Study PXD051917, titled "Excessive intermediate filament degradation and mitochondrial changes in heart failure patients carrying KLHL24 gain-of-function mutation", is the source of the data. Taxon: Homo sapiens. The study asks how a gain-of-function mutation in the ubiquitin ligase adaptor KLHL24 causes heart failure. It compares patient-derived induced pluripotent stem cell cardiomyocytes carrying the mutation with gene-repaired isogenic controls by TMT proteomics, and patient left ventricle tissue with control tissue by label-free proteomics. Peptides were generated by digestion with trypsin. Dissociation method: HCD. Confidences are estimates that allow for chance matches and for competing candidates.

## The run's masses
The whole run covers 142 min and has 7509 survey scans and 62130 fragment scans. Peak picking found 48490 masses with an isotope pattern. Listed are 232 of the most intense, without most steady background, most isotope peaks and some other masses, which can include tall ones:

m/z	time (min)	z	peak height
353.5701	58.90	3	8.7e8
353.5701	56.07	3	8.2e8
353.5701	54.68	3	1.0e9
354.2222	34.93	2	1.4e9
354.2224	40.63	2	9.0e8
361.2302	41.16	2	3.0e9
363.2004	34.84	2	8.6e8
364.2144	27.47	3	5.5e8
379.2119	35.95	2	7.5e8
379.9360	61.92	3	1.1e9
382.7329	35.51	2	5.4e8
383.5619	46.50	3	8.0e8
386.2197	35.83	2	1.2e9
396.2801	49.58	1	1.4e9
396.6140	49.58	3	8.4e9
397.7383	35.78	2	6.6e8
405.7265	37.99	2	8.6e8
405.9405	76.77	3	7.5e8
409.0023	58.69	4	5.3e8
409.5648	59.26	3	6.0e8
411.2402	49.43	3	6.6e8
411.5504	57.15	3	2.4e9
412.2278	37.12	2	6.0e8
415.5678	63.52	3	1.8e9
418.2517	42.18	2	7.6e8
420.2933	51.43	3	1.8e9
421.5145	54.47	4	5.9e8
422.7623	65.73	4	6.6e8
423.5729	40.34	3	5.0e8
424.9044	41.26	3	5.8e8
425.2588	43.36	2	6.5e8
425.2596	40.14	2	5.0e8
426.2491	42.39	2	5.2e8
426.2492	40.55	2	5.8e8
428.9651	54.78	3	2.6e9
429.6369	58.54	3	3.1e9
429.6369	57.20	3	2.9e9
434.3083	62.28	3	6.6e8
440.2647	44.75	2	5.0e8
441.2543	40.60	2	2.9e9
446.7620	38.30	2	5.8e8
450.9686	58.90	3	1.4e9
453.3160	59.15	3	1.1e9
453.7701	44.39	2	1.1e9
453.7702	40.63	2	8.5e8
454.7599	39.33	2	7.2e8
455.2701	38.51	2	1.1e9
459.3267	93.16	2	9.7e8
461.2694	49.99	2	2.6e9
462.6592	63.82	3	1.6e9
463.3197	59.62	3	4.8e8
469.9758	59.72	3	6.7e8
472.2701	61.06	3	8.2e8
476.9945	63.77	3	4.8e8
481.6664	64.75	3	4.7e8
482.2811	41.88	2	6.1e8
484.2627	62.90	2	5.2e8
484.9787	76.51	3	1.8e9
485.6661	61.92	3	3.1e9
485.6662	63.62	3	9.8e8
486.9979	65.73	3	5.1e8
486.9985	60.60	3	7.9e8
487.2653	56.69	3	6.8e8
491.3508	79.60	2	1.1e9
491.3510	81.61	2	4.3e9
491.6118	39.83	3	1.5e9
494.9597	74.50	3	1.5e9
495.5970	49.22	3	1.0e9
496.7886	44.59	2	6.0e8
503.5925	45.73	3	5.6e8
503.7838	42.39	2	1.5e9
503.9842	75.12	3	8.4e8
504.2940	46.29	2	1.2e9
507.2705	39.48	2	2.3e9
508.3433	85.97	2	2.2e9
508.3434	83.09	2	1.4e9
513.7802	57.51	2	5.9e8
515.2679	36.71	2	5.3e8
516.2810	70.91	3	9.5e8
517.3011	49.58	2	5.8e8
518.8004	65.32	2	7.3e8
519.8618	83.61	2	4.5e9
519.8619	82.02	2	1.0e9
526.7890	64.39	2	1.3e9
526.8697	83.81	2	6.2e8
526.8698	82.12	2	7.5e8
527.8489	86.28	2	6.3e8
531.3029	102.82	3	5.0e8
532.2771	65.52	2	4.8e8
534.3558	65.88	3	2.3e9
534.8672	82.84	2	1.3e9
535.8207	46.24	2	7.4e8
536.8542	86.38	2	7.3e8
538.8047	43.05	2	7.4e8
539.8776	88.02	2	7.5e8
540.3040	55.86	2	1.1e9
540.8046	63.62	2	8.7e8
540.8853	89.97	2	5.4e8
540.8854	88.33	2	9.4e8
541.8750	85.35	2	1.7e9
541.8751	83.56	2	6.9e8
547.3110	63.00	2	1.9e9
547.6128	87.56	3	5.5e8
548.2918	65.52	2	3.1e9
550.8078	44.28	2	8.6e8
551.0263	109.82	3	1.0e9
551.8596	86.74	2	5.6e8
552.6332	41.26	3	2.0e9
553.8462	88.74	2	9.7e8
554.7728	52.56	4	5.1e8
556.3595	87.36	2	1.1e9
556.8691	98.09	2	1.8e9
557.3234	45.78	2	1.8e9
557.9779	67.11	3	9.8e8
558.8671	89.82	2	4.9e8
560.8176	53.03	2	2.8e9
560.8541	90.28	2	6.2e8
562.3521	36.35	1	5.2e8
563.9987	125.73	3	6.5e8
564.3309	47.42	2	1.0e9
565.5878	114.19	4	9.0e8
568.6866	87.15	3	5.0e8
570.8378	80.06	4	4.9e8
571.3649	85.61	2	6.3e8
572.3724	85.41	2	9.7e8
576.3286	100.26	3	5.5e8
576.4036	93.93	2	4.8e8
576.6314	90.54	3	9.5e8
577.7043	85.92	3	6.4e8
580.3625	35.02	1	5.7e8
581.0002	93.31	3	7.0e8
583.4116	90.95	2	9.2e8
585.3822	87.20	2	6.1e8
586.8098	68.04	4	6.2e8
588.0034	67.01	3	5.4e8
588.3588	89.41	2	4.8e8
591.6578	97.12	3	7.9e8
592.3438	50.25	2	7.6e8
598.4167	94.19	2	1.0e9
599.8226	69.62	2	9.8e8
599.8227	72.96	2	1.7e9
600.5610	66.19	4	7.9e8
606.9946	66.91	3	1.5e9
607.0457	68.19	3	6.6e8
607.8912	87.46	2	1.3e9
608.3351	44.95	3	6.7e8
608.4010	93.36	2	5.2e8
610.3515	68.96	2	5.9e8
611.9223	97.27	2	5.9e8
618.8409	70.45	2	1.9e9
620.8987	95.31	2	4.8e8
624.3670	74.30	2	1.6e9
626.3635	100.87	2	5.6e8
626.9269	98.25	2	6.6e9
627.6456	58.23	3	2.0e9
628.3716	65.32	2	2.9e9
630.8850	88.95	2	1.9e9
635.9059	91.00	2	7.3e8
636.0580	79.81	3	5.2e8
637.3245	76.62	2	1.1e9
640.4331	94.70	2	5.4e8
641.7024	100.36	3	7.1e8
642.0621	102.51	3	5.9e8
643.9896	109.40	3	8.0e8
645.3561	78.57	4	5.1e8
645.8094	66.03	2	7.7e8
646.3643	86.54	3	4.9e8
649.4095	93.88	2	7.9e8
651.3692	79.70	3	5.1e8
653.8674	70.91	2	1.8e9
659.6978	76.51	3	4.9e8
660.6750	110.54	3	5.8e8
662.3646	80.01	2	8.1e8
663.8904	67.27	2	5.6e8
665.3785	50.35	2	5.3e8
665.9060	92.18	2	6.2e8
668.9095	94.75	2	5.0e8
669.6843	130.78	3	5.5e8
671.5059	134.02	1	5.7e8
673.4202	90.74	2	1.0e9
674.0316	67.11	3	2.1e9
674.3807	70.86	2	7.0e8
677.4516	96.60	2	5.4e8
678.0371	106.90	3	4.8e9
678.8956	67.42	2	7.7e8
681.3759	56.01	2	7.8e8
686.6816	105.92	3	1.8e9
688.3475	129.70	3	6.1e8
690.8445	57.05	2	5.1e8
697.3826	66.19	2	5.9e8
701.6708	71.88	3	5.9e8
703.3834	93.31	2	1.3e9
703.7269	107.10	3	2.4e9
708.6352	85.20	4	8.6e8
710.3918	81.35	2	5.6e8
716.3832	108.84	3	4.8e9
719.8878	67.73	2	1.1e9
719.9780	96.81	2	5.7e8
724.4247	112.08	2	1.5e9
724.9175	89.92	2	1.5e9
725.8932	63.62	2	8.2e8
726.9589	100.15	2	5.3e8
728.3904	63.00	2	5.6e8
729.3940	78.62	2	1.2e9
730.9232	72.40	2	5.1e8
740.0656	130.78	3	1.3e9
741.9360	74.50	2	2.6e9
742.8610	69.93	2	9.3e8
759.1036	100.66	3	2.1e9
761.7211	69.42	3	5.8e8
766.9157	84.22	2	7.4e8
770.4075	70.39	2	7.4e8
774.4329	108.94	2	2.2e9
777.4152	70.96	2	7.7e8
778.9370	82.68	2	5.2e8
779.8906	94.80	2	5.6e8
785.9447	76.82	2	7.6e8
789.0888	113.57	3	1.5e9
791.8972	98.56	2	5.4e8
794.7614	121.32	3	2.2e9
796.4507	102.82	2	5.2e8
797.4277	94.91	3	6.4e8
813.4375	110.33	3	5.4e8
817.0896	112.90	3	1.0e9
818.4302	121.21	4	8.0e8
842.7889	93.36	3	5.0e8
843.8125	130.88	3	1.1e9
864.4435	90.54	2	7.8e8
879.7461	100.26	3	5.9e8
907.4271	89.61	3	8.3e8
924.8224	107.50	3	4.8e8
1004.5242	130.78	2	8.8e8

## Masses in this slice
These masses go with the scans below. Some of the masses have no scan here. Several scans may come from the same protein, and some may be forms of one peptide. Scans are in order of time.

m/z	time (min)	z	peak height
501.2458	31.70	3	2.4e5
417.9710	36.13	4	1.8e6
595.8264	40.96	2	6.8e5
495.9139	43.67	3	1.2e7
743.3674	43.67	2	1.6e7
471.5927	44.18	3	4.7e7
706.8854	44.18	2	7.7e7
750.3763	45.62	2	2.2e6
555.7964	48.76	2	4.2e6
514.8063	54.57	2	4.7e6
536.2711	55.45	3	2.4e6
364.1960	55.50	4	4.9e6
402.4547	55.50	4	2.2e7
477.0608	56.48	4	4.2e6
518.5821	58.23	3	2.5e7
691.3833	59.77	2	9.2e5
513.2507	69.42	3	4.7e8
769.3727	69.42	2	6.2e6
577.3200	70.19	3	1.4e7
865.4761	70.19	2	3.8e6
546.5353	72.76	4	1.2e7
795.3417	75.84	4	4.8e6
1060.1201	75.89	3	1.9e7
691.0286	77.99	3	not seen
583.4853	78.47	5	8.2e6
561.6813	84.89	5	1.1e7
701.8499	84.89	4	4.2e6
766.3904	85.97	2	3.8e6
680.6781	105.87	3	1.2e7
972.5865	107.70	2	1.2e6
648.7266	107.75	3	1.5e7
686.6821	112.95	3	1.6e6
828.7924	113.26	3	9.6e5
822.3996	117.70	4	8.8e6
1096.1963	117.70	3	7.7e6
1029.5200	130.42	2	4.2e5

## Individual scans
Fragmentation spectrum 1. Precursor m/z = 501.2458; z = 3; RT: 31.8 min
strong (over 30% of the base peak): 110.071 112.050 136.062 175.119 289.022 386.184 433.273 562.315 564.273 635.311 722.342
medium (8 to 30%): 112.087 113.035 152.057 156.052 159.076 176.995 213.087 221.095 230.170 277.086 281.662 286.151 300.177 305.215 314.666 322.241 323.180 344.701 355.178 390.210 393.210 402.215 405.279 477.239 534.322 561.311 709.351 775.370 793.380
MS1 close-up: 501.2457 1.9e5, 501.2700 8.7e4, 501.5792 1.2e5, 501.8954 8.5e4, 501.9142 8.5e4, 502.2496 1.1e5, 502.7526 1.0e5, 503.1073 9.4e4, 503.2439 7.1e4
Likeliest peptide: [+304.2071]-QEM[+15.9949]ASASSSQR (prob. 0.99)
Peak assignments: 562.315 (b2); 433.273 (b1); 564.273 (y5); 175.119 (y1); 722.342 (y7); 635.311 (y6); 793.380 (y8); 477.239 (y4); 305.215 (intact tag); 277.086 (internal-EM[+15.9949]); 709.351 (b3); 159.076 (internal-AS); 534.322 (a2); 775.370 (y8-18); 112.087 (imm(R-17)); 390.210 (y3); 286.151 (y2-17); 405.279 (a1)

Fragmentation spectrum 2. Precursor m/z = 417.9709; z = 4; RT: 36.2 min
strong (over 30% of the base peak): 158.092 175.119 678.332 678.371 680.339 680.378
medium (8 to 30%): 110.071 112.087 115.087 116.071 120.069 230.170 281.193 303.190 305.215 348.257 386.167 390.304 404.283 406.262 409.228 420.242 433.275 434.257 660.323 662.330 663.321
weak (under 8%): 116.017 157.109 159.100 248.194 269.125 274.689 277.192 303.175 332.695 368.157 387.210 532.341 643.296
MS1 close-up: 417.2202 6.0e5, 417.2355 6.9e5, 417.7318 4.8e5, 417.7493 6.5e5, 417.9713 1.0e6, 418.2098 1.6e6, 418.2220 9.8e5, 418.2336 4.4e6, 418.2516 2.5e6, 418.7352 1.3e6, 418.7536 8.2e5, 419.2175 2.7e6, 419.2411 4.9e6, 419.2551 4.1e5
Likeliest peptide: [+304.2071]-DC[+57.0215]SHREEK[+304.2071] (prob. 0.55); else something else (prob. 0.45)
Peak assignments: 305.215 (intact tag); 112.087 (imm(R-17)); 420.242 (b1); 110.071 (imm(H))

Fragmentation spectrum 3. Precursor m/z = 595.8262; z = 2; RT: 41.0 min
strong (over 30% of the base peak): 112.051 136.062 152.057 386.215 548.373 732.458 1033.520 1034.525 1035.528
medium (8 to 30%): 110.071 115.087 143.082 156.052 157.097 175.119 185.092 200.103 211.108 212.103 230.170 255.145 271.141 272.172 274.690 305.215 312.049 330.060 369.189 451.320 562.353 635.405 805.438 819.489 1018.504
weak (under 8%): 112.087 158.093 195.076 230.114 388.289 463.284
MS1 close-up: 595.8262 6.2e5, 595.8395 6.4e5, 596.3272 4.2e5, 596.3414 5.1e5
Likeliest peptide: [+304.2071]-TGVQDNPR (prob. 0.99)
Peak assignments: 386.215 (y3); 175.119 (y1); 272.172 (y2); 255.145 (y2-17); 369.189 (y3-17); 805.438 (b5); 305.215 (intact tag); 562.353 (b3); 112.087 (imm(R-17)); 463.284 (b2); 158.093 (y1-17)

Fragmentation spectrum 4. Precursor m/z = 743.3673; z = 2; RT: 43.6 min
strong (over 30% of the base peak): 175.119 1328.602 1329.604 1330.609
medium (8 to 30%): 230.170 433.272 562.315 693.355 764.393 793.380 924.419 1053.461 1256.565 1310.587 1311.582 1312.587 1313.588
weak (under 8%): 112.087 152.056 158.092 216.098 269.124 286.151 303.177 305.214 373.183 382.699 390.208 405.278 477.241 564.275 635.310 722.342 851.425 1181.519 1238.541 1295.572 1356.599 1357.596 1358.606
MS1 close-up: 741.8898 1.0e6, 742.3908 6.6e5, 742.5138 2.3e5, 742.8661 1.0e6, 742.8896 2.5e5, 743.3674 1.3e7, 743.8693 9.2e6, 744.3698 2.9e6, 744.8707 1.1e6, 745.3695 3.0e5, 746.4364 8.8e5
Relative to scan 1, the neutral mass is about 16.00 Da lighter. The peaks in common include scan 1's b2, y1, y3, y4, y5, y6, y7 and y8. Shifted by that mass: scan 1's b3 to 693.355.
Likeliest peptide: [+304.2071]-QEMASASSSQR (prob. 0.99)
Peak assignments: 175.119 (y1); 924.419 (y9); 562.315 (b2); 433.272 (b1); 1053.461 (y10); 693.355 (b3); 764.393 (b4); 793.380 (y8); 722.342 (y7); 303.177 (y2); 305.214 (intact tag); 851.425 (b5); 158.092 (y1-17); 112.087 (imm(R-17)); 286.151 (y2-17); 635.310 (y6); 390.208 (y3); 373.183 (y3-17); 405.278 (a1); 564.275 (y5); 477.241 (y4)

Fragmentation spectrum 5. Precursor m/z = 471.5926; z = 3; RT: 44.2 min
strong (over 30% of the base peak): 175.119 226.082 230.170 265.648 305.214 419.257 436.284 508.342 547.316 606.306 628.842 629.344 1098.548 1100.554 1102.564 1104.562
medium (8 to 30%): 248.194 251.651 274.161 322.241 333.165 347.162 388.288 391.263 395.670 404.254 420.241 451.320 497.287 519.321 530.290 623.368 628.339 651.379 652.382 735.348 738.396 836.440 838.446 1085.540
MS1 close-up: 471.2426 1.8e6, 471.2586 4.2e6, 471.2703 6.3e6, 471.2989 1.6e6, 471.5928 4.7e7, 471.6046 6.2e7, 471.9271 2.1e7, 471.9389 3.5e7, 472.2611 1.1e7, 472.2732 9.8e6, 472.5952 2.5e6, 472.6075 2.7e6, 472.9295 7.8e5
Likeliest peptide: [+304.2071]-NQQDDGK[+304.2071] (prob. 0.99)
Peak assignments: 419.257 (b1); 305.214 (intact tag); 508.342 (y2); 547.316 (b2); 451.320 (y1); 623.368 (y3); 738.396 (y4); 391.263 (a1); 519.321 (a2); 530.290 (b2-17)

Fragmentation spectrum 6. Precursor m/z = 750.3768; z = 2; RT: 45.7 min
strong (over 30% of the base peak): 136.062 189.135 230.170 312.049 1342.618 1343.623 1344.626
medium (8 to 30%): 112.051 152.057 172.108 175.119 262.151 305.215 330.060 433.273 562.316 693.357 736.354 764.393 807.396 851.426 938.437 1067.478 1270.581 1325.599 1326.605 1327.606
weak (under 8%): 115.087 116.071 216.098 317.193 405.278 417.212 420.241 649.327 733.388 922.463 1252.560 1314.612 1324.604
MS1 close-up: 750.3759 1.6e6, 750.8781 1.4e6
Against scan 4, this peptide measures about 14.02 Da heavier. The peaks in common include that scan's b1, b2, b3, b4 and b5. Moved by the same mass: that scan's y1 to 189.135, y2 to 317.193, y6 to 649.327, y7 to 736.354, y8 to 807.396.
Likeliest peptide: [+304.2071]-QEMASASSSQR[+14.0157] (prob. 0.90)
Peak assignments: 189.135 (y1); 562.316 (b2); 433.273 (b1); 938.437 (y9); 172.108 (y1-17); 693.357 (b3); 1067.478 (y10); 305.215 (intact tag); 764.393 (b4); 807.396 (y8); 851.426 (b5); 736.354 (y7); 405.278 (a1); 922.463 (b6); 649.327 (y6); 317.193 (y2)

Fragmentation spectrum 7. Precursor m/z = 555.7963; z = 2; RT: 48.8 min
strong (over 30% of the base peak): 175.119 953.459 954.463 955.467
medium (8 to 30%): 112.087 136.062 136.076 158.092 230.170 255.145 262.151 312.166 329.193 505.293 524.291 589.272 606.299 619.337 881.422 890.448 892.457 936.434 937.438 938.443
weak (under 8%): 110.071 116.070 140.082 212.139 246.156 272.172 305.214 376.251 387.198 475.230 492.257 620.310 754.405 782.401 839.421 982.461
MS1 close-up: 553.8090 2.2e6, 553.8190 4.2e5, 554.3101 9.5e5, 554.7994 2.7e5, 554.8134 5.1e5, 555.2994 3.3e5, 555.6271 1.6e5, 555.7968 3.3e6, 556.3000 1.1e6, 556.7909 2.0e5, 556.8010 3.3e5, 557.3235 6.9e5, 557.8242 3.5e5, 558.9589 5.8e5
Likeliest peptide: [+304.2071]-AENYGPR (prob. 0.99)
Peak assignments: 175.119 (y1); 255.145 (y2-17); 619.337 (b3); 606.299 (y5); 136.076 (imm(Y)); 312.166 (y3-17); 158.092 (y1-17); 112.087 (imm(R-17)); 329.193 (y3); 505.293 (b2); 589.272 (y5-17); 492.257 (y4); 376.251 (b1); 839.421 (b5); 475.230 (y4-17); 272.172 (y2); 754.405 (a4); 782.401 (b4); 305.214 (intact tag)

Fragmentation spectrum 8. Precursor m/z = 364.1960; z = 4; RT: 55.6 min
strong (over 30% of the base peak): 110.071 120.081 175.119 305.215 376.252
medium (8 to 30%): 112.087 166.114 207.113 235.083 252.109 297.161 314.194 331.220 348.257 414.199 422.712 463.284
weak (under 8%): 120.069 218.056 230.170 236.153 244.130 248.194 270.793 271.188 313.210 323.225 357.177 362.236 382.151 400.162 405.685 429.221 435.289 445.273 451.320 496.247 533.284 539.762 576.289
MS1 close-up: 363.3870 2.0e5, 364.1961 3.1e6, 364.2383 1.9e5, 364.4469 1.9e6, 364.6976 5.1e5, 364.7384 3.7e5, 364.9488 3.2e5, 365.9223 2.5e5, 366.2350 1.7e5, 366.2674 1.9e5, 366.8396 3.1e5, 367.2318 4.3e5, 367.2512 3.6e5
Likeliest peptide: [+304.2071]-ASFNHFDRR (prob. 0.99)
Peak assignments: 120.081 (imm(F)); 110.071 (imm(H)); 376.252 (b1); 305.215 (intact tag); 175.119 (y1); 463.284 (b2); 348.257 (a1); 166.114 (y2(2+)); 422.712 (y6(2+)); 331.220 (y2); 112.087 (imm(R-17)); 314.194 (y2-17); 297.161 (y4(2+)); 414.199 (y6-17(2+)); 252.109 (internal-NH); 576.289 (y4-17); 445.273 (b2-18); 429.221 (y3-17); 435.289 (a2); 357.177 (y5-17(2+)); 244.130 (y5(3+)); 496.247 (y7(2+)); 313.210 (y2-18); 539.762 (y8(2+)); 400.162 (internal-HFD)

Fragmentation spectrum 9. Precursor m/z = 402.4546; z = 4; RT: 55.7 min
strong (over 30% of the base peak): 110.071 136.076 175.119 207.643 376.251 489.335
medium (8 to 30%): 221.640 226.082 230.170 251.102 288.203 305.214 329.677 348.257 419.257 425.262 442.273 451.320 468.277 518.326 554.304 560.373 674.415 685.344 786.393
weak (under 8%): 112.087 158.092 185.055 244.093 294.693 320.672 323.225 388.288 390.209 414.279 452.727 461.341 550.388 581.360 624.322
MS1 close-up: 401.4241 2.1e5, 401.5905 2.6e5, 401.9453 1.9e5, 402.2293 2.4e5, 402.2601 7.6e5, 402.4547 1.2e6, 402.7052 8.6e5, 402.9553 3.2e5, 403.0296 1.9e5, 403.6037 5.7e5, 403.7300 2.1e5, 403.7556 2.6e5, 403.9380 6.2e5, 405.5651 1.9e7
Likeliest peptide: [+304.2071]-HTN[+0.9840]YTMEHIR (prob. 0.95)
Peak assignments: 110.071 (imm(H)); 175.119 (y1); 136.076 (imm(Y)); 305.214 (intact tag); 425.262 (y3); 288.203 (y2); 221.640 (b1(2+)); 554.304 (y4); 442.273 (b1); 329.677 (b3(2+)); 685.344 (y5); 786.393 (y6); 158.092 (y1-17); 320.672 (b3-18(2+)); 414.279 (a1); 452.727 (b5-18(2+)); 112.087 (imm(R-17))

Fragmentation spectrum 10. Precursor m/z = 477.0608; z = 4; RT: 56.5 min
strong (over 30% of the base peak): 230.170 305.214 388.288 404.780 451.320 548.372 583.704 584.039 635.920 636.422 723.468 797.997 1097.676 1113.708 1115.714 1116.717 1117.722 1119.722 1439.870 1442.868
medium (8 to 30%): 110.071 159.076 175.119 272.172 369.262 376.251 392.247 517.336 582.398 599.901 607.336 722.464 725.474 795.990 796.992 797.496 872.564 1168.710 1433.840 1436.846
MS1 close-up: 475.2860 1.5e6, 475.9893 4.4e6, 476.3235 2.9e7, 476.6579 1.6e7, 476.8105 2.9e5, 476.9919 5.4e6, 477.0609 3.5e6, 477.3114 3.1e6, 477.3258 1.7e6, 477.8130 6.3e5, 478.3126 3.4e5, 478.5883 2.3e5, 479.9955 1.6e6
Likeliest peptide: [+304.2071]-K[+304.2071]APQPAK[+304.2071]PR (prob. 0.99)
Peak assignments: 305.214 (intact tag); 404.780 (b2(2+)); 1097.676 (y7); 272.172 (y2); 872.564 (y5); 175.119 (y1); 369.262 (b1(2+)); 1168.710 (y8); 517.336 (b4(2+))

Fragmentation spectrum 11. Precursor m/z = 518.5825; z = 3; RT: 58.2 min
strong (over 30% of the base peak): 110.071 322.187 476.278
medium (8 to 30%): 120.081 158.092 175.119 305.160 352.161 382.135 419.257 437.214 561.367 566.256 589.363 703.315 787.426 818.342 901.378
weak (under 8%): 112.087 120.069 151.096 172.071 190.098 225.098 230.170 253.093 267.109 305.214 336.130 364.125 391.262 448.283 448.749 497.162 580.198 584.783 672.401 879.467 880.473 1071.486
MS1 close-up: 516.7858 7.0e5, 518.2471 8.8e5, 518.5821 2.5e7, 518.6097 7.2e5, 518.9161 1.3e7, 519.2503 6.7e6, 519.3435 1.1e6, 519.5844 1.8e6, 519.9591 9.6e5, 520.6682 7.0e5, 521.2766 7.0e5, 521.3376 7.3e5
Likeliest peptide: [+304.2071]-NGLM[+15.9949]DHEDFR (prob. 0.99)
Peak assignments: 322.187 (y2); 110.071 (imm(H)); 476.278 (b2); 703.315 (y5); 175.119 (y1); 589.363 (b3); 419.257 (b1); 566.256 (y4); 561.367 (a3); 901.378 (y7-64); 352.161 (y5(2+)); 120.081 (imm(F)); 787.426 (b5-64); 305.160 (y2-17); 818.342 (y6); 437.214 (y3); 382.135 (internal-DHE); 158.092 (y1-17); 305.214 (intact tag); 253.093 (internal-DH); 225.098 (internal-DH-28); 112.087 (imm(R-17)); 391.262 (a1); 267.109 (internal-HE); 1071.486 (y9-64); 448.283 (a2); 497.162 (internal-DHED); 364.125 (internal-DHE-18); 672.401 (b4-64)

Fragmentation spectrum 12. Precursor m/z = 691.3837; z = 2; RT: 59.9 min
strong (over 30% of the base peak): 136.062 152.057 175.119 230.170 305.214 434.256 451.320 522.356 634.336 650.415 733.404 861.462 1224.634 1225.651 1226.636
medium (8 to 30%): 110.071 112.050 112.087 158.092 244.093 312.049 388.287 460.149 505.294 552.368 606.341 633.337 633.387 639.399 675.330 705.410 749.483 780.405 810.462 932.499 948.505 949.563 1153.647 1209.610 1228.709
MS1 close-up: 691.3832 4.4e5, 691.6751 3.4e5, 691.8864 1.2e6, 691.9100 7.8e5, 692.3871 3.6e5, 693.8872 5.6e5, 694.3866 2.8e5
Likeliest peptide: [+304.2071]-EGTSTLQSVR (prob. 0.90)
Peak assignments: 175.119 (y1); 305.214 (intact tag); 434.256 (b1); 158.092 (y1-17); 948.505 (y9); 112.087 (imm(R-17)); 780.405 (b5)
Another precursor seems to contribute: [+304.2071]-EAEVQAK[+304.2071] (2+, m/z 691.91): 451.320 (y1); 505.294 (b2); 522.356 (y2); 634.336 (b3); 650.415 (y3); 733.404 (b4); 749.483 (y4); 861.462 (b5); 932.499 (b6); 949.563 (y6)

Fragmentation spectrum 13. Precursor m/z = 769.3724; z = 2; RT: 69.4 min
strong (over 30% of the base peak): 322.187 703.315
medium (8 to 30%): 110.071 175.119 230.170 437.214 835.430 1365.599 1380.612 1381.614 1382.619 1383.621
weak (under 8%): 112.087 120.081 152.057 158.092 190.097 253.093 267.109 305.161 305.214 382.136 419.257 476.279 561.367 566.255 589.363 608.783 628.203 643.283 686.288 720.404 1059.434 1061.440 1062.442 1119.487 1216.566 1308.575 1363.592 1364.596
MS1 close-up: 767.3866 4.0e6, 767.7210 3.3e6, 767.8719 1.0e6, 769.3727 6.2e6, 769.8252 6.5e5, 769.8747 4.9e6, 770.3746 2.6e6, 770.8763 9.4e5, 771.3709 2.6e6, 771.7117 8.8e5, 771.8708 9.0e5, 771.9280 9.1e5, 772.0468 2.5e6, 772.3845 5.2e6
Against scan 11, the neutral mass is about 16.00 Da lighter. Shared peaks include scan 11's b1, b2, b3, y1, y2, y3, y4 and y5.
Likeliest peptide: [+304.2071]-NGLMDHEDFR (prob. 0.99)
Peak assignments: 322.187 (y2); 703.315 (y5); 175.119 (y1); 110.071 (imm(H)); 835.430 (b5); 437.214 (y3); 305.161 (y2-17); 589.363 (b3); 382.136 (internal-DHE); 267.109 (internal-HE); 158.092 (y1-17); 120.081 (imm(F)); 419.257 (b1); 476.279 (b2); 608.783 (b8(2+)); 686.288 (y5-17); 1119.487 (y9); 561.367 (a3); 720.404 (b4); 1216.566 (b8); 253.093 (internal-DH); 305.214 (intact tag); 112.087 (imm(R-17)); 566.255 (y4)

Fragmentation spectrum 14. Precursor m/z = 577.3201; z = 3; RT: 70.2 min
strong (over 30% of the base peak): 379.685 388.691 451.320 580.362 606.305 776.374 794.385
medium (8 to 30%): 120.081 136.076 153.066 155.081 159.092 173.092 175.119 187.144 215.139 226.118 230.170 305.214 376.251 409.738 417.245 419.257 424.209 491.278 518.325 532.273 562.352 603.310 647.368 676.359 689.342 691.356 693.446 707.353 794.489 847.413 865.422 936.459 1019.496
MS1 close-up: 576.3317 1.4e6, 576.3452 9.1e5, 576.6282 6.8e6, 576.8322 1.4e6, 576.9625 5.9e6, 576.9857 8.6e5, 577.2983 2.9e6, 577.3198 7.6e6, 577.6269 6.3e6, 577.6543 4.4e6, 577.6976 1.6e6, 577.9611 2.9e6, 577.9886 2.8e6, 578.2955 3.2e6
Likeliest peptide: [+304.2071]-ADDTSAATIEK[+304.2071] (prob. 0.99)
Peak assignments: 580.362 (y2); 776.374 (b5-18); 451.320 (y1); 606.305 (b3); 794.385 (b5); 187.144 (internal-TI-28); 707.353 (b4); 865.422 (b6); 491.278 (b2); 305.214 (intact tag); 693.446 (y3); 1019.496 (b8-18); 689.342 (b4-18); 562.352 (y2-18); 794.489 (y4); 376.251 (b1); 215.139 (internal-TI); 936.459 (b7); 155.081 (internal-AT-18); 173.092 (internal-AT); 847.413 (b6-18)

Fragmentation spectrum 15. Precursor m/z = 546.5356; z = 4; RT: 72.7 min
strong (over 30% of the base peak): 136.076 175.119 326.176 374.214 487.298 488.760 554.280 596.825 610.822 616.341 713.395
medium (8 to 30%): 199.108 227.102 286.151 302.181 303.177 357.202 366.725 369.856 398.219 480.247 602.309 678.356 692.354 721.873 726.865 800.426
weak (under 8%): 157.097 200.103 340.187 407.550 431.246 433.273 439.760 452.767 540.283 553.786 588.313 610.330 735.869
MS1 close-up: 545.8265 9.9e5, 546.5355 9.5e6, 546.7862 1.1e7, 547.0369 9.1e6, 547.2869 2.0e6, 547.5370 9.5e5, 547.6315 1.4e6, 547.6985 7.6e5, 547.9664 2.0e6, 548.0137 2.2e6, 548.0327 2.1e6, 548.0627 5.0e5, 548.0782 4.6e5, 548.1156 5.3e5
Likeliest peptide: [+304.2071]-RRDEDMLYSPELAQR (prob. 0.99)
Peak assignments: 488.760 (b5(2+)); 326.176 (b5(3+)); 136.076 (imm(Y)); 487.298 (y4); 713.395 (y6); 554.280 (b6(2+)); 616.341 (y5); 374.214 (y3); 610.822 (b7(2+)); 175.119 (y1); 227.102 (internal-PE); 480.247 (b5-17(2+)); 199.108 (internal-PE-28); 357.202 (y6(2+)); 369.856 (b6(3+)); 692.354 (b8(2+)); 726.865 (b9-18(2+)); 800.426 (y7); 286.151 (y2-17); 303.177 (y2); 602.309 (b7-17(2+)); 366.725 (b3(2+)); 340.187 (internal-PEL); 407.550 (b7(3+)); 200.103 (internal-AQ); 431.246 (b4(2+)); 735.869 (b9(2+))

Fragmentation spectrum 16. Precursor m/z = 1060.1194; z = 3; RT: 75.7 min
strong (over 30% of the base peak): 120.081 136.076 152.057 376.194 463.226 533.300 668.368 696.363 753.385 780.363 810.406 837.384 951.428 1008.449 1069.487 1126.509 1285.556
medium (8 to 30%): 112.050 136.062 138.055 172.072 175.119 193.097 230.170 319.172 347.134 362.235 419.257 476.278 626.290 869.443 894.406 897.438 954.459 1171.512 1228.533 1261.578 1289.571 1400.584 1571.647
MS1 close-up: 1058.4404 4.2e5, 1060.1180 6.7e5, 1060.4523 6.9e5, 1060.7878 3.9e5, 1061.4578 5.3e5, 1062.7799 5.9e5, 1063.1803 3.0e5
Likeliest peptide: [+304.2071]-GGGGYGGSGDGYNGFGNDGGYGGGGPGYSGGSR (prob. 0.99)
Peak assignments: 1008.449 (y12); 136.076 (imm(Y)); 696.363 (b5); 463.226 (y5); 780.363 (y8); 1285.556 (y15); 533.300 (b4); 1069.487 (b10); 753.385 (b6); 951.428 (y11); 376.194 (y4); 810.406 (b7); 1126.509 (b11); 837.384 (y9); 120.081 (imm(F)); 668.368 (a5); 894.406 (y10); 897.438 (b8); 175.119 (y1); 1171.512 (y13); 1571.647 (y18); 1228.533 (y14); 626.290 (y6); 476.278 (b3); 362.235 (b1); 1261.578 (a12); 954.459 (b9); 172.072 (internal-NG); 1400.584 (y16); 1289.571 (b12); 419.257 (b2); 869.443 (a8); 319.172 (y3)

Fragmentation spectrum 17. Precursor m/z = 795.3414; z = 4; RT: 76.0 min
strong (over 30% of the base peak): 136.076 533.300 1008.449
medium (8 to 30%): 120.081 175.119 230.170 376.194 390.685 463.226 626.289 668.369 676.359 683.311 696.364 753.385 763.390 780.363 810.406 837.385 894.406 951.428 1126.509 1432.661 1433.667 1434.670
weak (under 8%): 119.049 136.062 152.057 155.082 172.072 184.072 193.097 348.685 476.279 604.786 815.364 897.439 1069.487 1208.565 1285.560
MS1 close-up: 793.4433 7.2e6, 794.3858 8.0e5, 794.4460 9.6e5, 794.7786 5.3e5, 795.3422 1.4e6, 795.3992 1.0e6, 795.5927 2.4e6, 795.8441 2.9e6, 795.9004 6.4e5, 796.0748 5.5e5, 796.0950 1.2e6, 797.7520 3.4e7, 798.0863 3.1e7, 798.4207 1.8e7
Same neutral mass as scan 16, at another charge and at about the same time. The peaks in common include that scan's y5, y6, y8, y9, y10, y11, y12 and y15.
Likeliest peptide: [+304.2071]-GGGGYGGSGDGYNGFGNDGGYGGGGPGYSGGSR (prob. 0.99)
Peak assignments: 136.076 (imm(Y)); 533.300 (b4); 1008.449 (y12); 463.226 (y5); 780.363 (y8); 696.364 (b5); 753.385 (b6); 683.311 (y7); 120.081 (imm(F)); 390.685 (y8(2+)); 175.119 (y1); 951.428 (y11); 810.406 (b7); 668.369 (a5); 894.406 (y10); 376.194 (y4); 626.289 (y6); 1126.509 (b11); 837.385 (y9); 1285.560 (y15); 155.082 (internal-GP); 1069.487 (b10); 897.439 (b8); 476.279 (b3); 172.072 (internal-NG)

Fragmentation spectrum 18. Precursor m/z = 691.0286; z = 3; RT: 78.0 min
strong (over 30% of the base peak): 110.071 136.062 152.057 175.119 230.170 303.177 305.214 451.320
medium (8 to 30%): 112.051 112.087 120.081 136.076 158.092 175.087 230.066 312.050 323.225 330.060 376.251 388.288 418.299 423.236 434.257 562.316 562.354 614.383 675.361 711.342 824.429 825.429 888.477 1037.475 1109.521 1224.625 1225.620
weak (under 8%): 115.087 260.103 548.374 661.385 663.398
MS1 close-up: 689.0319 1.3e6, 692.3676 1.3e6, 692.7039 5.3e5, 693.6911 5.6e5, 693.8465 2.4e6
Likeliest peptide: [+304.2071]-LGADGSGPSHTEQELLR (prob. 0.90)
Peak assignments: 110.071 (imm(H)); 175.119 (y1); 305.214 (intact tag); 158.092 (y1-17); 888.477 (y7); 418.299 (b1); 112.087 (imm(R-17)); 661.385 (b4)

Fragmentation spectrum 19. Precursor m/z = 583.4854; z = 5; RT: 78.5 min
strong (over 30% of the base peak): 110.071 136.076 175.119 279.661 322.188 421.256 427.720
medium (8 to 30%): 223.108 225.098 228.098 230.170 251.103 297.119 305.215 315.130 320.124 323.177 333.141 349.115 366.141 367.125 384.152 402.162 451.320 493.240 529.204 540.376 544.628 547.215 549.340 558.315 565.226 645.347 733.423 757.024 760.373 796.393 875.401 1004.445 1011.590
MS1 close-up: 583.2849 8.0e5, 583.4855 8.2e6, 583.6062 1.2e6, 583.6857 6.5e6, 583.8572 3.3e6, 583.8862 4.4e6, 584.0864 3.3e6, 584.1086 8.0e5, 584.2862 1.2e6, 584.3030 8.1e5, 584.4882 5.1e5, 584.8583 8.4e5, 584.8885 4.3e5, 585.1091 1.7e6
Likeliest peptide: [+304.2071]-YRDDMVK[+304.2071]DDYEDDSHVFR (prob. 0.99)
Peak assignments: 110.071 (imm(H)); 136.076 (imm(Y)); 421.256 (y3); 427.720 (b4(2+)); 322.188 (y2); 175.119 (y1); 279.661 (y4(2+)); 645.347 (y5); 558.315 (y4); 225.098 (internal-SH); 323.177 (y5(2+)); 875.401 (y7); 544.628 (b8(3+)); 760.373 (y6); 305.215 (intact tag); 493.240 (b5(2+)); 1004.445 (y8); 757.024 (b13(3+))

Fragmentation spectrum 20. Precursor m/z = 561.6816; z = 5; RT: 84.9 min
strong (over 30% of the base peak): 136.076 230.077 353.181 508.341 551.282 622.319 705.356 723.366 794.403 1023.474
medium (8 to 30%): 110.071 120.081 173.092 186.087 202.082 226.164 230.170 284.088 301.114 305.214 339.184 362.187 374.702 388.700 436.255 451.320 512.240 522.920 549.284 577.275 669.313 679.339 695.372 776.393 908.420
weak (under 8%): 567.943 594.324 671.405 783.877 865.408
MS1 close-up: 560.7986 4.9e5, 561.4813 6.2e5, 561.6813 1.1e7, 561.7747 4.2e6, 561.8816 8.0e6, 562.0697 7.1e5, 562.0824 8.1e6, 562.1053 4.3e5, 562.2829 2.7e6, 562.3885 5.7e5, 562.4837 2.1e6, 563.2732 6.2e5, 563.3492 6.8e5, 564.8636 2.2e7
Likeliest peptide: [+304.2071]-EDTEEHHLRDYFEQYGK[+304.2071] (prob. 0.99)
Peak assignments: 136.076 (imm(Y)); 508.341 (y2); 110.071 (imm(H)); 451.320 (y1); 120.081 (imm(F)); 522.920 (b10(3+)); 305.214 (intact tag); 577.275 (b11(3+)); 908.420 (b5); 549.284 (b2); 669.313 (b13(3+)); 226.164 (y1(2+)); 865.408 (b11(2+)); 671.405 (y3); 783.877 (b10(2+))

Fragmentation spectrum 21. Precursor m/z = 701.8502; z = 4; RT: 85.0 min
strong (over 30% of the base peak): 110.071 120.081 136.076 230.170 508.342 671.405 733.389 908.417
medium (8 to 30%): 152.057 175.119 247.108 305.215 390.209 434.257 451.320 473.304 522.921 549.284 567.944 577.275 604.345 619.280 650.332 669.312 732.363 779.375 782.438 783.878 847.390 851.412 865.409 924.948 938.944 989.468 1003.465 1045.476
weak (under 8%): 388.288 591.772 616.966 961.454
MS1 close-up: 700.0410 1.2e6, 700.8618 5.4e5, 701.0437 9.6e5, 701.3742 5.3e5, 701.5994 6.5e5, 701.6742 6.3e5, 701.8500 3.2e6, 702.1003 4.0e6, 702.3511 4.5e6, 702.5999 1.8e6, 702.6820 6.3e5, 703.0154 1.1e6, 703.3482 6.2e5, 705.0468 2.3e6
Same neutral mass as scan 20, at another charge and at about the same time. Shared peaks include that scan's b10(2+), b10(3+), b11(2+), b11(3+), b13(3+), y1, y2 and y3.
Likeliest peptide: [+304.2071]-EDTEEHHLRDYFEQYGK[+304.2071] (prob. 0.99)
Peak assignments: 508.342 (y2); 110.071 (imm(H)); 136.076 (imm(Y)); 671.405 (y3); 908.417 (b5); 120.081 (imm(F)); 451.320 (y1); 549.284 (b2); 779.375 (b4); 522.921 (b10(3+)); 1003.465 (b13(2+)); 783.878 (b10(2+)); 305.215 (intact tag); 865.409 (b11(2+)); 1045.476 (b6); 434.257 (b1); 650.332 (b3); 669.312 (b13(3+)); 782.438 (y4-17); 938.944 (b12(2+)); 577.275 (b11(3+)); 591.772 (b7(2+))

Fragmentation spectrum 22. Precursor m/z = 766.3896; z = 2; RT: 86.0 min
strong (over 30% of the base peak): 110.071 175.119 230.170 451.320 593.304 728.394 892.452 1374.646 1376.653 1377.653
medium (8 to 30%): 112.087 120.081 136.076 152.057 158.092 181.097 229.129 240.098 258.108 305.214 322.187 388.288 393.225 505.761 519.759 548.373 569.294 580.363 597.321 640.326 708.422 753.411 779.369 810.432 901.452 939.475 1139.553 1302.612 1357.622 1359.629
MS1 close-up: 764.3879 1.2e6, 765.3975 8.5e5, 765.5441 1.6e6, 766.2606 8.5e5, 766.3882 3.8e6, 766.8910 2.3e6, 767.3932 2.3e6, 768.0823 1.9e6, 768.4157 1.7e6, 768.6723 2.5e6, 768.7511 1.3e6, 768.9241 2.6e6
Likeliest peptide: [+304.2071]-GYDLGEAEFAR (prob. 0.99)
Peak assignments: 892.452 (y8); 175.119 (y1); 593.304 (y5); 305.214 (intact tag); 640.326 (b3); 120.081 (imm(F)); 393.225 (y3); 136.076 (imm(Y)); 939.475 (b6); 810.432 (b5); 258.108 (internal-GEA); 158.092 (y1-17); 753.411 (b4); 779.369 (y7); 229.129 (y2-17); 1139.553 (b8); 112.087 (imm(R-17)); 240.098 (internal-GEA-18)

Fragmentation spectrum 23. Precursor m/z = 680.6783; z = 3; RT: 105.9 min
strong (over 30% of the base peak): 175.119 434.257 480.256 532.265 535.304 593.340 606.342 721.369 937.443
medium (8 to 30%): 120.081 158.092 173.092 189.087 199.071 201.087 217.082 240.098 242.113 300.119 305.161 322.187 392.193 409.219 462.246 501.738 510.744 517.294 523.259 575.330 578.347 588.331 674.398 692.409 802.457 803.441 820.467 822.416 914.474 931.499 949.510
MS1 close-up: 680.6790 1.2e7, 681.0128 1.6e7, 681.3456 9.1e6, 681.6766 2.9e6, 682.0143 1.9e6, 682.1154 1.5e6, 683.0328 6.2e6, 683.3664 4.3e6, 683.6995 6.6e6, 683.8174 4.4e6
Likeliest peptide: [+304.2071]-ETADTDT[-18.0106]AEQVIASFR (prob. 0.50); else [+304.2071]-ETADTDTAE[-18.0106]QVIASFR (prob. 0.20); else [+304.2071]-ETADTD[-18.0106]TAEQVIASFR (prob. 0.15)
The site of the modification is ambiguous.
Peak assignments (first sequence): 721.369 (b4); 606.342 (b3); 593.340 (y5); 535.304 (b2); 434.257 (b1); 480.256 (y4); 175.119 (y1); 937.443 (b6); 803.441 (y7-17); 692.409 (y6); 575.330 (y5-18); 199.071 (internal-DT[-18.0106]); 931.499 (y8-18); 820.467 (y7); 462.246 (y4-18); 822.416 (b5); 217.082 (internal-DT); 949.510 (y8); 674.398 (y6-18); 517.294 (b2-18); 409.219 (y3); 305.161 (y2-17); 158.092 (y1-17); 173.092 (internal-TA); 802.457 (y7-18); 120.081 (imm(F)); 300.119 (internal-TDT[-18.0106]); 588.331 (b3-18); 201.087 (internal-AE); 392.193 (y3-17); 578.347 (a3); 189.087 (internal-DT-28); 322.187 (y2)

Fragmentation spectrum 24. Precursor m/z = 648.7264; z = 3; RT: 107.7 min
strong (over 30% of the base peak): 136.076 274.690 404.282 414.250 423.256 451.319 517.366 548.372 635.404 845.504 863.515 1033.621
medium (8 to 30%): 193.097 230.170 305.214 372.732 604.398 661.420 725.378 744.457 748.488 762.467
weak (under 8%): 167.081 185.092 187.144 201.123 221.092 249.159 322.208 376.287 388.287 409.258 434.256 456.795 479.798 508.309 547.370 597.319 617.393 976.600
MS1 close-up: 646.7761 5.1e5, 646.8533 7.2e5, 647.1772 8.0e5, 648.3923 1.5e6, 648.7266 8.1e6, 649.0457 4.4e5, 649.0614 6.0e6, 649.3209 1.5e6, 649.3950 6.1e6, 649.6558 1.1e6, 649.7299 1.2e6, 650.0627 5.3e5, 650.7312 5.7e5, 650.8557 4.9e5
Likeliest peptide: [+304.2071]-VISGTTLGYLSPK[+304.2071] (prob. 0.99)
Peak assignments: 548.372 (y2); 136.076 (imm(Y)); 451.319 (y1); 635.404 (y3); 1033.621 (b8); 863.515 (b6); 404.282 (b1); 845.504 (b6-18); 274.690 (y2(2+)); 517.366 (b2); 762.467 (b5); 744.457 (b5-18); 661.420 (b4); 604.398 (b3); 305.214 (intact tag); 193.097 (internal-GY-28); 748.488 (y4); 376.287 (a1); 201.123 (internal-IS); 976.600 (b7); 167.081 (internal-SP-18); 185.092 (internal-SP); 221.092 (internal-GY); 617.393 (y3-18)

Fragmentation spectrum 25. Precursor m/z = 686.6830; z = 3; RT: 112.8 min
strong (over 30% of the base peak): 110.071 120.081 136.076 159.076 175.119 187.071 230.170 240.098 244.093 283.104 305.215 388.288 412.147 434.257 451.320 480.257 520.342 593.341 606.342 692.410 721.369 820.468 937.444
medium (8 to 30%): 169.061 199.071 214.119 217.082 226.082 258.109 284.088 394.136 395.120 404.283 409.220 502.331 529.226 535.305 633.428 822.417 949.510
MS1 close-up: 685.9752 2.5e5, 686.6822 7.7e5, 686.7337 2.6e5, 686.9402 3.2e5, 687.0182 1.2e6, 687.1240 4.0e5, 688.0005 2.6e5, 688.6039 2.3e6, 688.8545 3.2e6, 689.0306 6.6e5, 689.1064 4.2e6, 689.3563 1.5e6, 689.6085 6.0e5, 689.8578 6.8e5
Likeliest peptide: [+304.2071]-ETADTDTAEQVIASFR (prob. 0.99)
Peak assignments: 120.081 (imm(F)); 305.215 (intact tag); 721.369 (b4); 593.341 (y5); 175.119 (y1); 480.257 (y4); 937.444 (b6); 692.410 (y6); 434.257 (b1); 606.342 (b3); 820.468 (y7); 535.305 (b2); 409.220 (y3); 949.510 (y8); 822.417 (b5)

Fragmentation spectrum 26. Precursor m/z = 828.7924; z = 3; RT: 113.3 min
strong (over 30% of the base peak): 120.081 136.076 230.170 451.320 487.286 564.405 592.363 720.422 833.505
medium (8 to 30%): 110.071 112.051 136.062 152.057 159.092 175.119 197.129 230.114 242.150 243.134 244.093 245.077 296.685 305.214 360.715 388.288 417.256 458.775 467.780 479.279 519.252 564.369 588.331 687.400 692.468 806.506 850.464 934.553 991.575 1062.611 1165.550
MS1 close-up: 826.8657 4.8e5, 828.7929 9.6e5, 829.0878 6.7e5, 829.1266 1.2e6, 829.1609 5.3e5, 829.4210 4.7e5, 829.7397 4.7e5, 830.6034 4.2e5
Likeliest peptide: [+304.2071]-SSIQITGALEDQMNQLK[+304.2071] (prob. 0.99)
Peak assignments: 720.422 (b4); 451.320 (y1); 564.405 (y2); 592.363 (b3); 833.505 (b5); 305.214 (intact tag); 479.279 (b2); 1062.611 (b8); 806.506 (y4); 244.093 (internal-DQ); 991.575 (b7); 934.553 (b6); 243.134 (internal-LE); 692.468 (y3); 230.114 (internal-TGA); 564.369 (a3); 242.150 (internal-IQ); 245.077 (internal-ED)

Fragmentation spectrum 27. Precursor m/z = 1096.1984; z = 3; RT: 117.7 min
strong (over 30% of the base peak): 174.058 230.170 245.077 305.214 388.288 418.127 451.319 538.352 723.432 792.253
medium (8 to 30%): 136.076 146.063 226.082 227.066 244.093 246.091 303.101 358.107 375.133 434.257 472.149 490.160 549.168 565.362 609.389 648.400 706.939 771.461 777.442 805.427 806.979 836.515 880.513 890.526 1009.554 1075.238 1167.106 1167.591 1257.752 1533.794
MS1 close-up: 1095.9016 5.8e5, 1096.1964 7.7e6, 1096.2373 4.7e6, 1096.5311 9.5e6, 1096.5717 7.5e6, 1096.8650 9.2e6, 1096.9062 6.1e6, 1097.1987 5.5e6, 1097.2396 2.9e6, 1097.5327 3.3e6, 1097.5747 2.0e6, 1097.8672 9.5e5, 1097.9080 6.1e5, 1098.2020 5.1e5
Likeliest peptide: [+42.0106]-MEDMNEYSNIEEFAEGSK[+304.2071]INASK[+304.2071] (prob. 0.99)
Peak assignments: 418.127 (b3); 245.077 (internal-ED); 792.253 (b6); 174.058 (b1); 723.432 (y4); 451.319 (y1); 538.352 (y2); 305.214 (intact tag); 244.093 (internal-NE); 227.066 (internal-ED-18); 146.063 (a1); 706.939 (y8(2+)); 609.389 (y3); 836.515 (y5); 303.101 (b2); 549.168 (b4); 806.979 (y10(2+)); 490.160 (internal-EDMN); 771.461 (y9(2+)); 136.076 (imm(Y)); 375.133 (internal-MNE); 246.091 (internal-MN); 226.082 (internal-NE-18); 880.513 (y11(2+)); 1009.554 (y13(2+))

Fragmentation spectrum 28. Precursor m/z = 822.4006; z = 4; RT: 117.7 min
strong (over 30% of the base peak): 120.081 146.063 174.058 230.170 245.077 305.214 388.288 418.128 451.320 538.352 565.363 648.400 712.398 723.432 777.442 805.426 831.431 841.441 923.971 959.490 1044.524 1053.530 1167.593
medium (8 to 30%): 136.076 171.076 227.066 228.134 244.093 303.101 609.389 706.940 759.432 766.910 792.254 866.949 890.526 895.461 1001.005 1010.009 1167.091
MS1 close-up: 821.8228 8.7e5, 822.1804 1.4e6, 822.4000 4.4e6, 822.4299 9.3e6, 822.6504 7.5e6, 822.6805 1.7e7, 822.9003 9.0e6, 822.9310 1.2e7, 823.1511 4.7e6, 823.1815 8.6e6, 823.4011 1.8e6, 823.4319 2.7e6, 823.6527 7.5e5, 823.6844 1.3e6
Same neutral mass as scan 27, in a different charge state and at about the same time. The peaks in common include that scan's b2, b3, b6, y1, y2, y3, y4 and y8(2+).
Likeliest peptide: [+42.0106]-MEDMNEYSNIEEFAEGSK[+304.2071]INASK[+304.2071] (prob. 0.90)
Peak assignments: 451.320 (y1); 120.081 (imm(F)); 305.214 (intact tag); 418.128 (b3); 174.058 (b1); 146.063 (a1); 538.352 (y2); 723.432 (y4); 609.389 (y3); 706.940 (y8(2+)); 792.254 (b6); 136.076 (imm(Y)); 303.101 (b2)

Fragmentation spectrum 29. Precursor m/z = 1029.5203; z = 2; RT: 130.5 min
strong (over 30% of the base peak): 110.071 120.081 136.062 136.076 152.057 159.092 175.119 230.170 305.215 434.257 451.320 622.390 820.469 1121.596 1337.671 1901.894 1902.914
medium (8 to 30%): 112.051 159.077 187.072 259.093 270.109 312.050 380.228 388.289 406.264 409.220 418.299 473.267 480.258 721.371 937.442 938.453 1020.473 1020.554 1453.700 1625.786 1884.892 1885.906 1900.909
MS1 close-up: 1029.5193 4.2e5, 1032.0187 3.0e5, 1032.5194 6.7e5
The same neutral mass as scan 25, in a different charge state, but 18 min later. Recurring here: that scan's b1, b4, b6, y1, y3, y4 and y7.
Likeliest peptide: [+304.2071]-ETADTDTAEQVIASFR (prob. 0.99)
Peak assignments: 1121.596 (y10); 1337.671 (y12); 434.257 (b1); 175.119 (y1); 120.081 (imm(F)); 820.469 (y7); 305.215 (intact tag); 721.371 (b4); 938.453 (b6+i); 937.442 (b6); 406.264 (a1); 1020.473 (b7-18); 1020.554 (y9); 409.220 (y3); 480.258 (y4)

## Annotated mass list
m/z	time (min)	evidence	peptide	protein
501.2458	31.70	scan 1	[+304.2071]-QEM[+15.9949]ASASSSQR	HNRNPA1 (or a close relative)
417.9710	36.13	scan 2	[+304.2071]-DC[+57.0215]SHREEK[+304.2071] (uncertain)	RREB1, if the peptide is right
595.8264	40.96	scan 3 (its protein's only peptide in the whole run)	[+304.2071]-TGVQDNPR	CEP89 (rests on one peptide)
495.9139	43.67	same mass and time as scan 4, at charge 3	[+304.2071]-QEMASASSSQR	HNRNPA1 (or a close relative)
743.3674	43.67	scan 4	[+304.2071]-QEMASASSSQR	HNRNPA1 (or a close relative)
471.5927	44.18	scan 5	[+304.2071]-NQQDDGK[+304.2071]	HNRNPDL
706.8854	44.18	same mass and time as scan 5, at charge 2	[+304.2071]-NQQDDGK[+304.2071]	HNRNPDL
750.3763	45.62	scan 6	[+304.2071]-QEMASASSSQR[+14.0157]	HNRNPA1 (or a close relative)
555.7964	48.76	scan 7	[+304.2071]-AENYGPR	HABP4
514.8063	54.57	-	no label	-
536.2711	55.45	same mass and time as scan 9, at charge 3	[+304.2071]-HTN[+0.9840]YTMEHIR	ACTN2 (or a close relative)
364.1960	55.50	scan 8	[+304.2071]-ASFNHFDRR	ACTN2
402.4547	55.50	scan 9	[+304.2071]-HTN[+0.9840]YTMEHIR	ACTN2 (or a close relative)
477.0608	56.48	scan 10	[+304.2071]-K[+304.2071]APQPAK[+304.2071]PR	HDAC6
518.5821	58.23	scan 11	[+304.2071]-NGLM[+15.9949]DHEDFR	ACTN2
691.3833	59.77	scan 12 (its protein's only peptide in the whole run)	[+304.2071]-EGTSTLQSVR	SNX11 (rests on one peptide)
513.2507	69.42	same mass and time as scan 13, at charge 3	[+304.2071]-NGLMDHEDFR	ACTN2
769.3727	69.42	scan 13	[+304.2071]-NGLMDHEDFR	ACTN2
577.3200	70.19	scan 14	[+304.2071]-ADDTSAATIEK[+304.2071]	WBP11
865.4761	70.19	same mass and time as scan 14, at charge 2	[+304.2071]-ADDTSAATIEK[+304.2071]	WBP11
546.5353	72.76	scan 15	[+304.2071]-RRDEDMLYSPELAQR	WBP11
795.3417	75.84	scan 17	[+304.2071]-GGGGYGGSGDGYNGFGNDGGYGGGGPGYSGGSR	HNRNPA1
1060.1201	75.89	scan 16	[+304.2071]-GGGGYGGSGDGYNGFGNDGGYGGGGPGYSGGSR	HNRNPA1
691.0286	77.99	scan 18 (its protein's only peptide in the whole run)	[+304.2071]-LGADGSGPSHTEQELLR	MARF1 (rests on one peptide)
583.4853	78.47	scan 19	[+304.2071]-YRDDMVK[+304.2071]DDYEDDSHVFR	HABP4
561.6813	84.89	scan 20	[+304.2071]-EDTEEHHLRDYFEQYGK[+304.2071]	HNRNPA1 (or a close relative)
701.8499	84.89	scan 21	[+304.2071]-EDTEEHHLRDYFEQYGK[+304.2071]	HNRNPA1 (or a close relative)
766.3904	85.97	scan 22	[+304.2071]-GYDLGEAEFAR	ACTN2
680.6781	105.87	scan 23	[+304.2071]-ETADTDT[-18.0106]AEQVIASFR (site uncertain)	ACTN2
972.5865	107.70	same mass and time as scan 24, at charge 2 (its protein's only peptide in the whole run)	[+304.2071]-VISGTTLGYLSPK[+304.2071]	STAU2 (rests on one peptide)
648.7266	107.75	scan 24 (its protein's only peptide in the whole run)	[+304.2071]-VISGTTLGYLSPK[+304.2071]	STAU2 (rests on one peptide)
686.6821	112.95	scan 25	[+304.2071]-ETADTDTAEQVIASFR	ACTN2
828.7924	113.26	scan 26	[+304.2071]-SSIQITGALEDQMNQLK[+304.2071]	ACTN2
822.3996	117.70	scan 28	[+42.0106]-MEDMNEYSNIEEFAEGSK[+304.2071]INASK[+304.2071]	HNRNPDL
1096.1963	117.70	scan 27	[+42.0106]-MEDMNEYSNIEEFAEGSK[+304.2071]INASK[+304.2071]	HNRNPDL
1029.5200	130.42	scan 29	[+304.2071]-ETADTDTAEQVIASFR	ACTN2

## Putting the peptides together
- Scans 1, 4, 6, 16, 17, 20 and 21: 3 peptides of Heterogeneous nuclear ribonucleoprotein A1 (HNRNPA1, P09651). These scans cover residues 114-130, 184-194 and 233-265 of its 372 residues. 2 of the peptides could also come from a close relative.
- Scans 5, 27 and 28: 2 peptides of Heterogeneous nuclear ribonucleoprotein D-like (HNRNPDL, O14979). These scans cover residues 120-149 of its 420 residues.
- Scans 7 and 19: 2 peptides of Intracellular hyaluronan-binding protein 4 (HABP4, Q5JVS0). These scans cover residues 330-347 and 385-391 of its 413 residues.
- Scans 8, 9, 11, 13, 22, 23, 25, 26 and 29: 6 peptides of Alpha-actinin-2 (ACTN2, P35609). These scans cover residues 663-679, 712-721, 760-768, 770-779, 786-796 and 821-836 of its 894 residues. 1 of the peptides could also come from a close relative.
- Scans 14 and 15: 2 peptides of WW domain-binding protein 11 (WBP11, Q9Y2W2). These scans cover residues 229-243 and 546-556 of its 641 residues.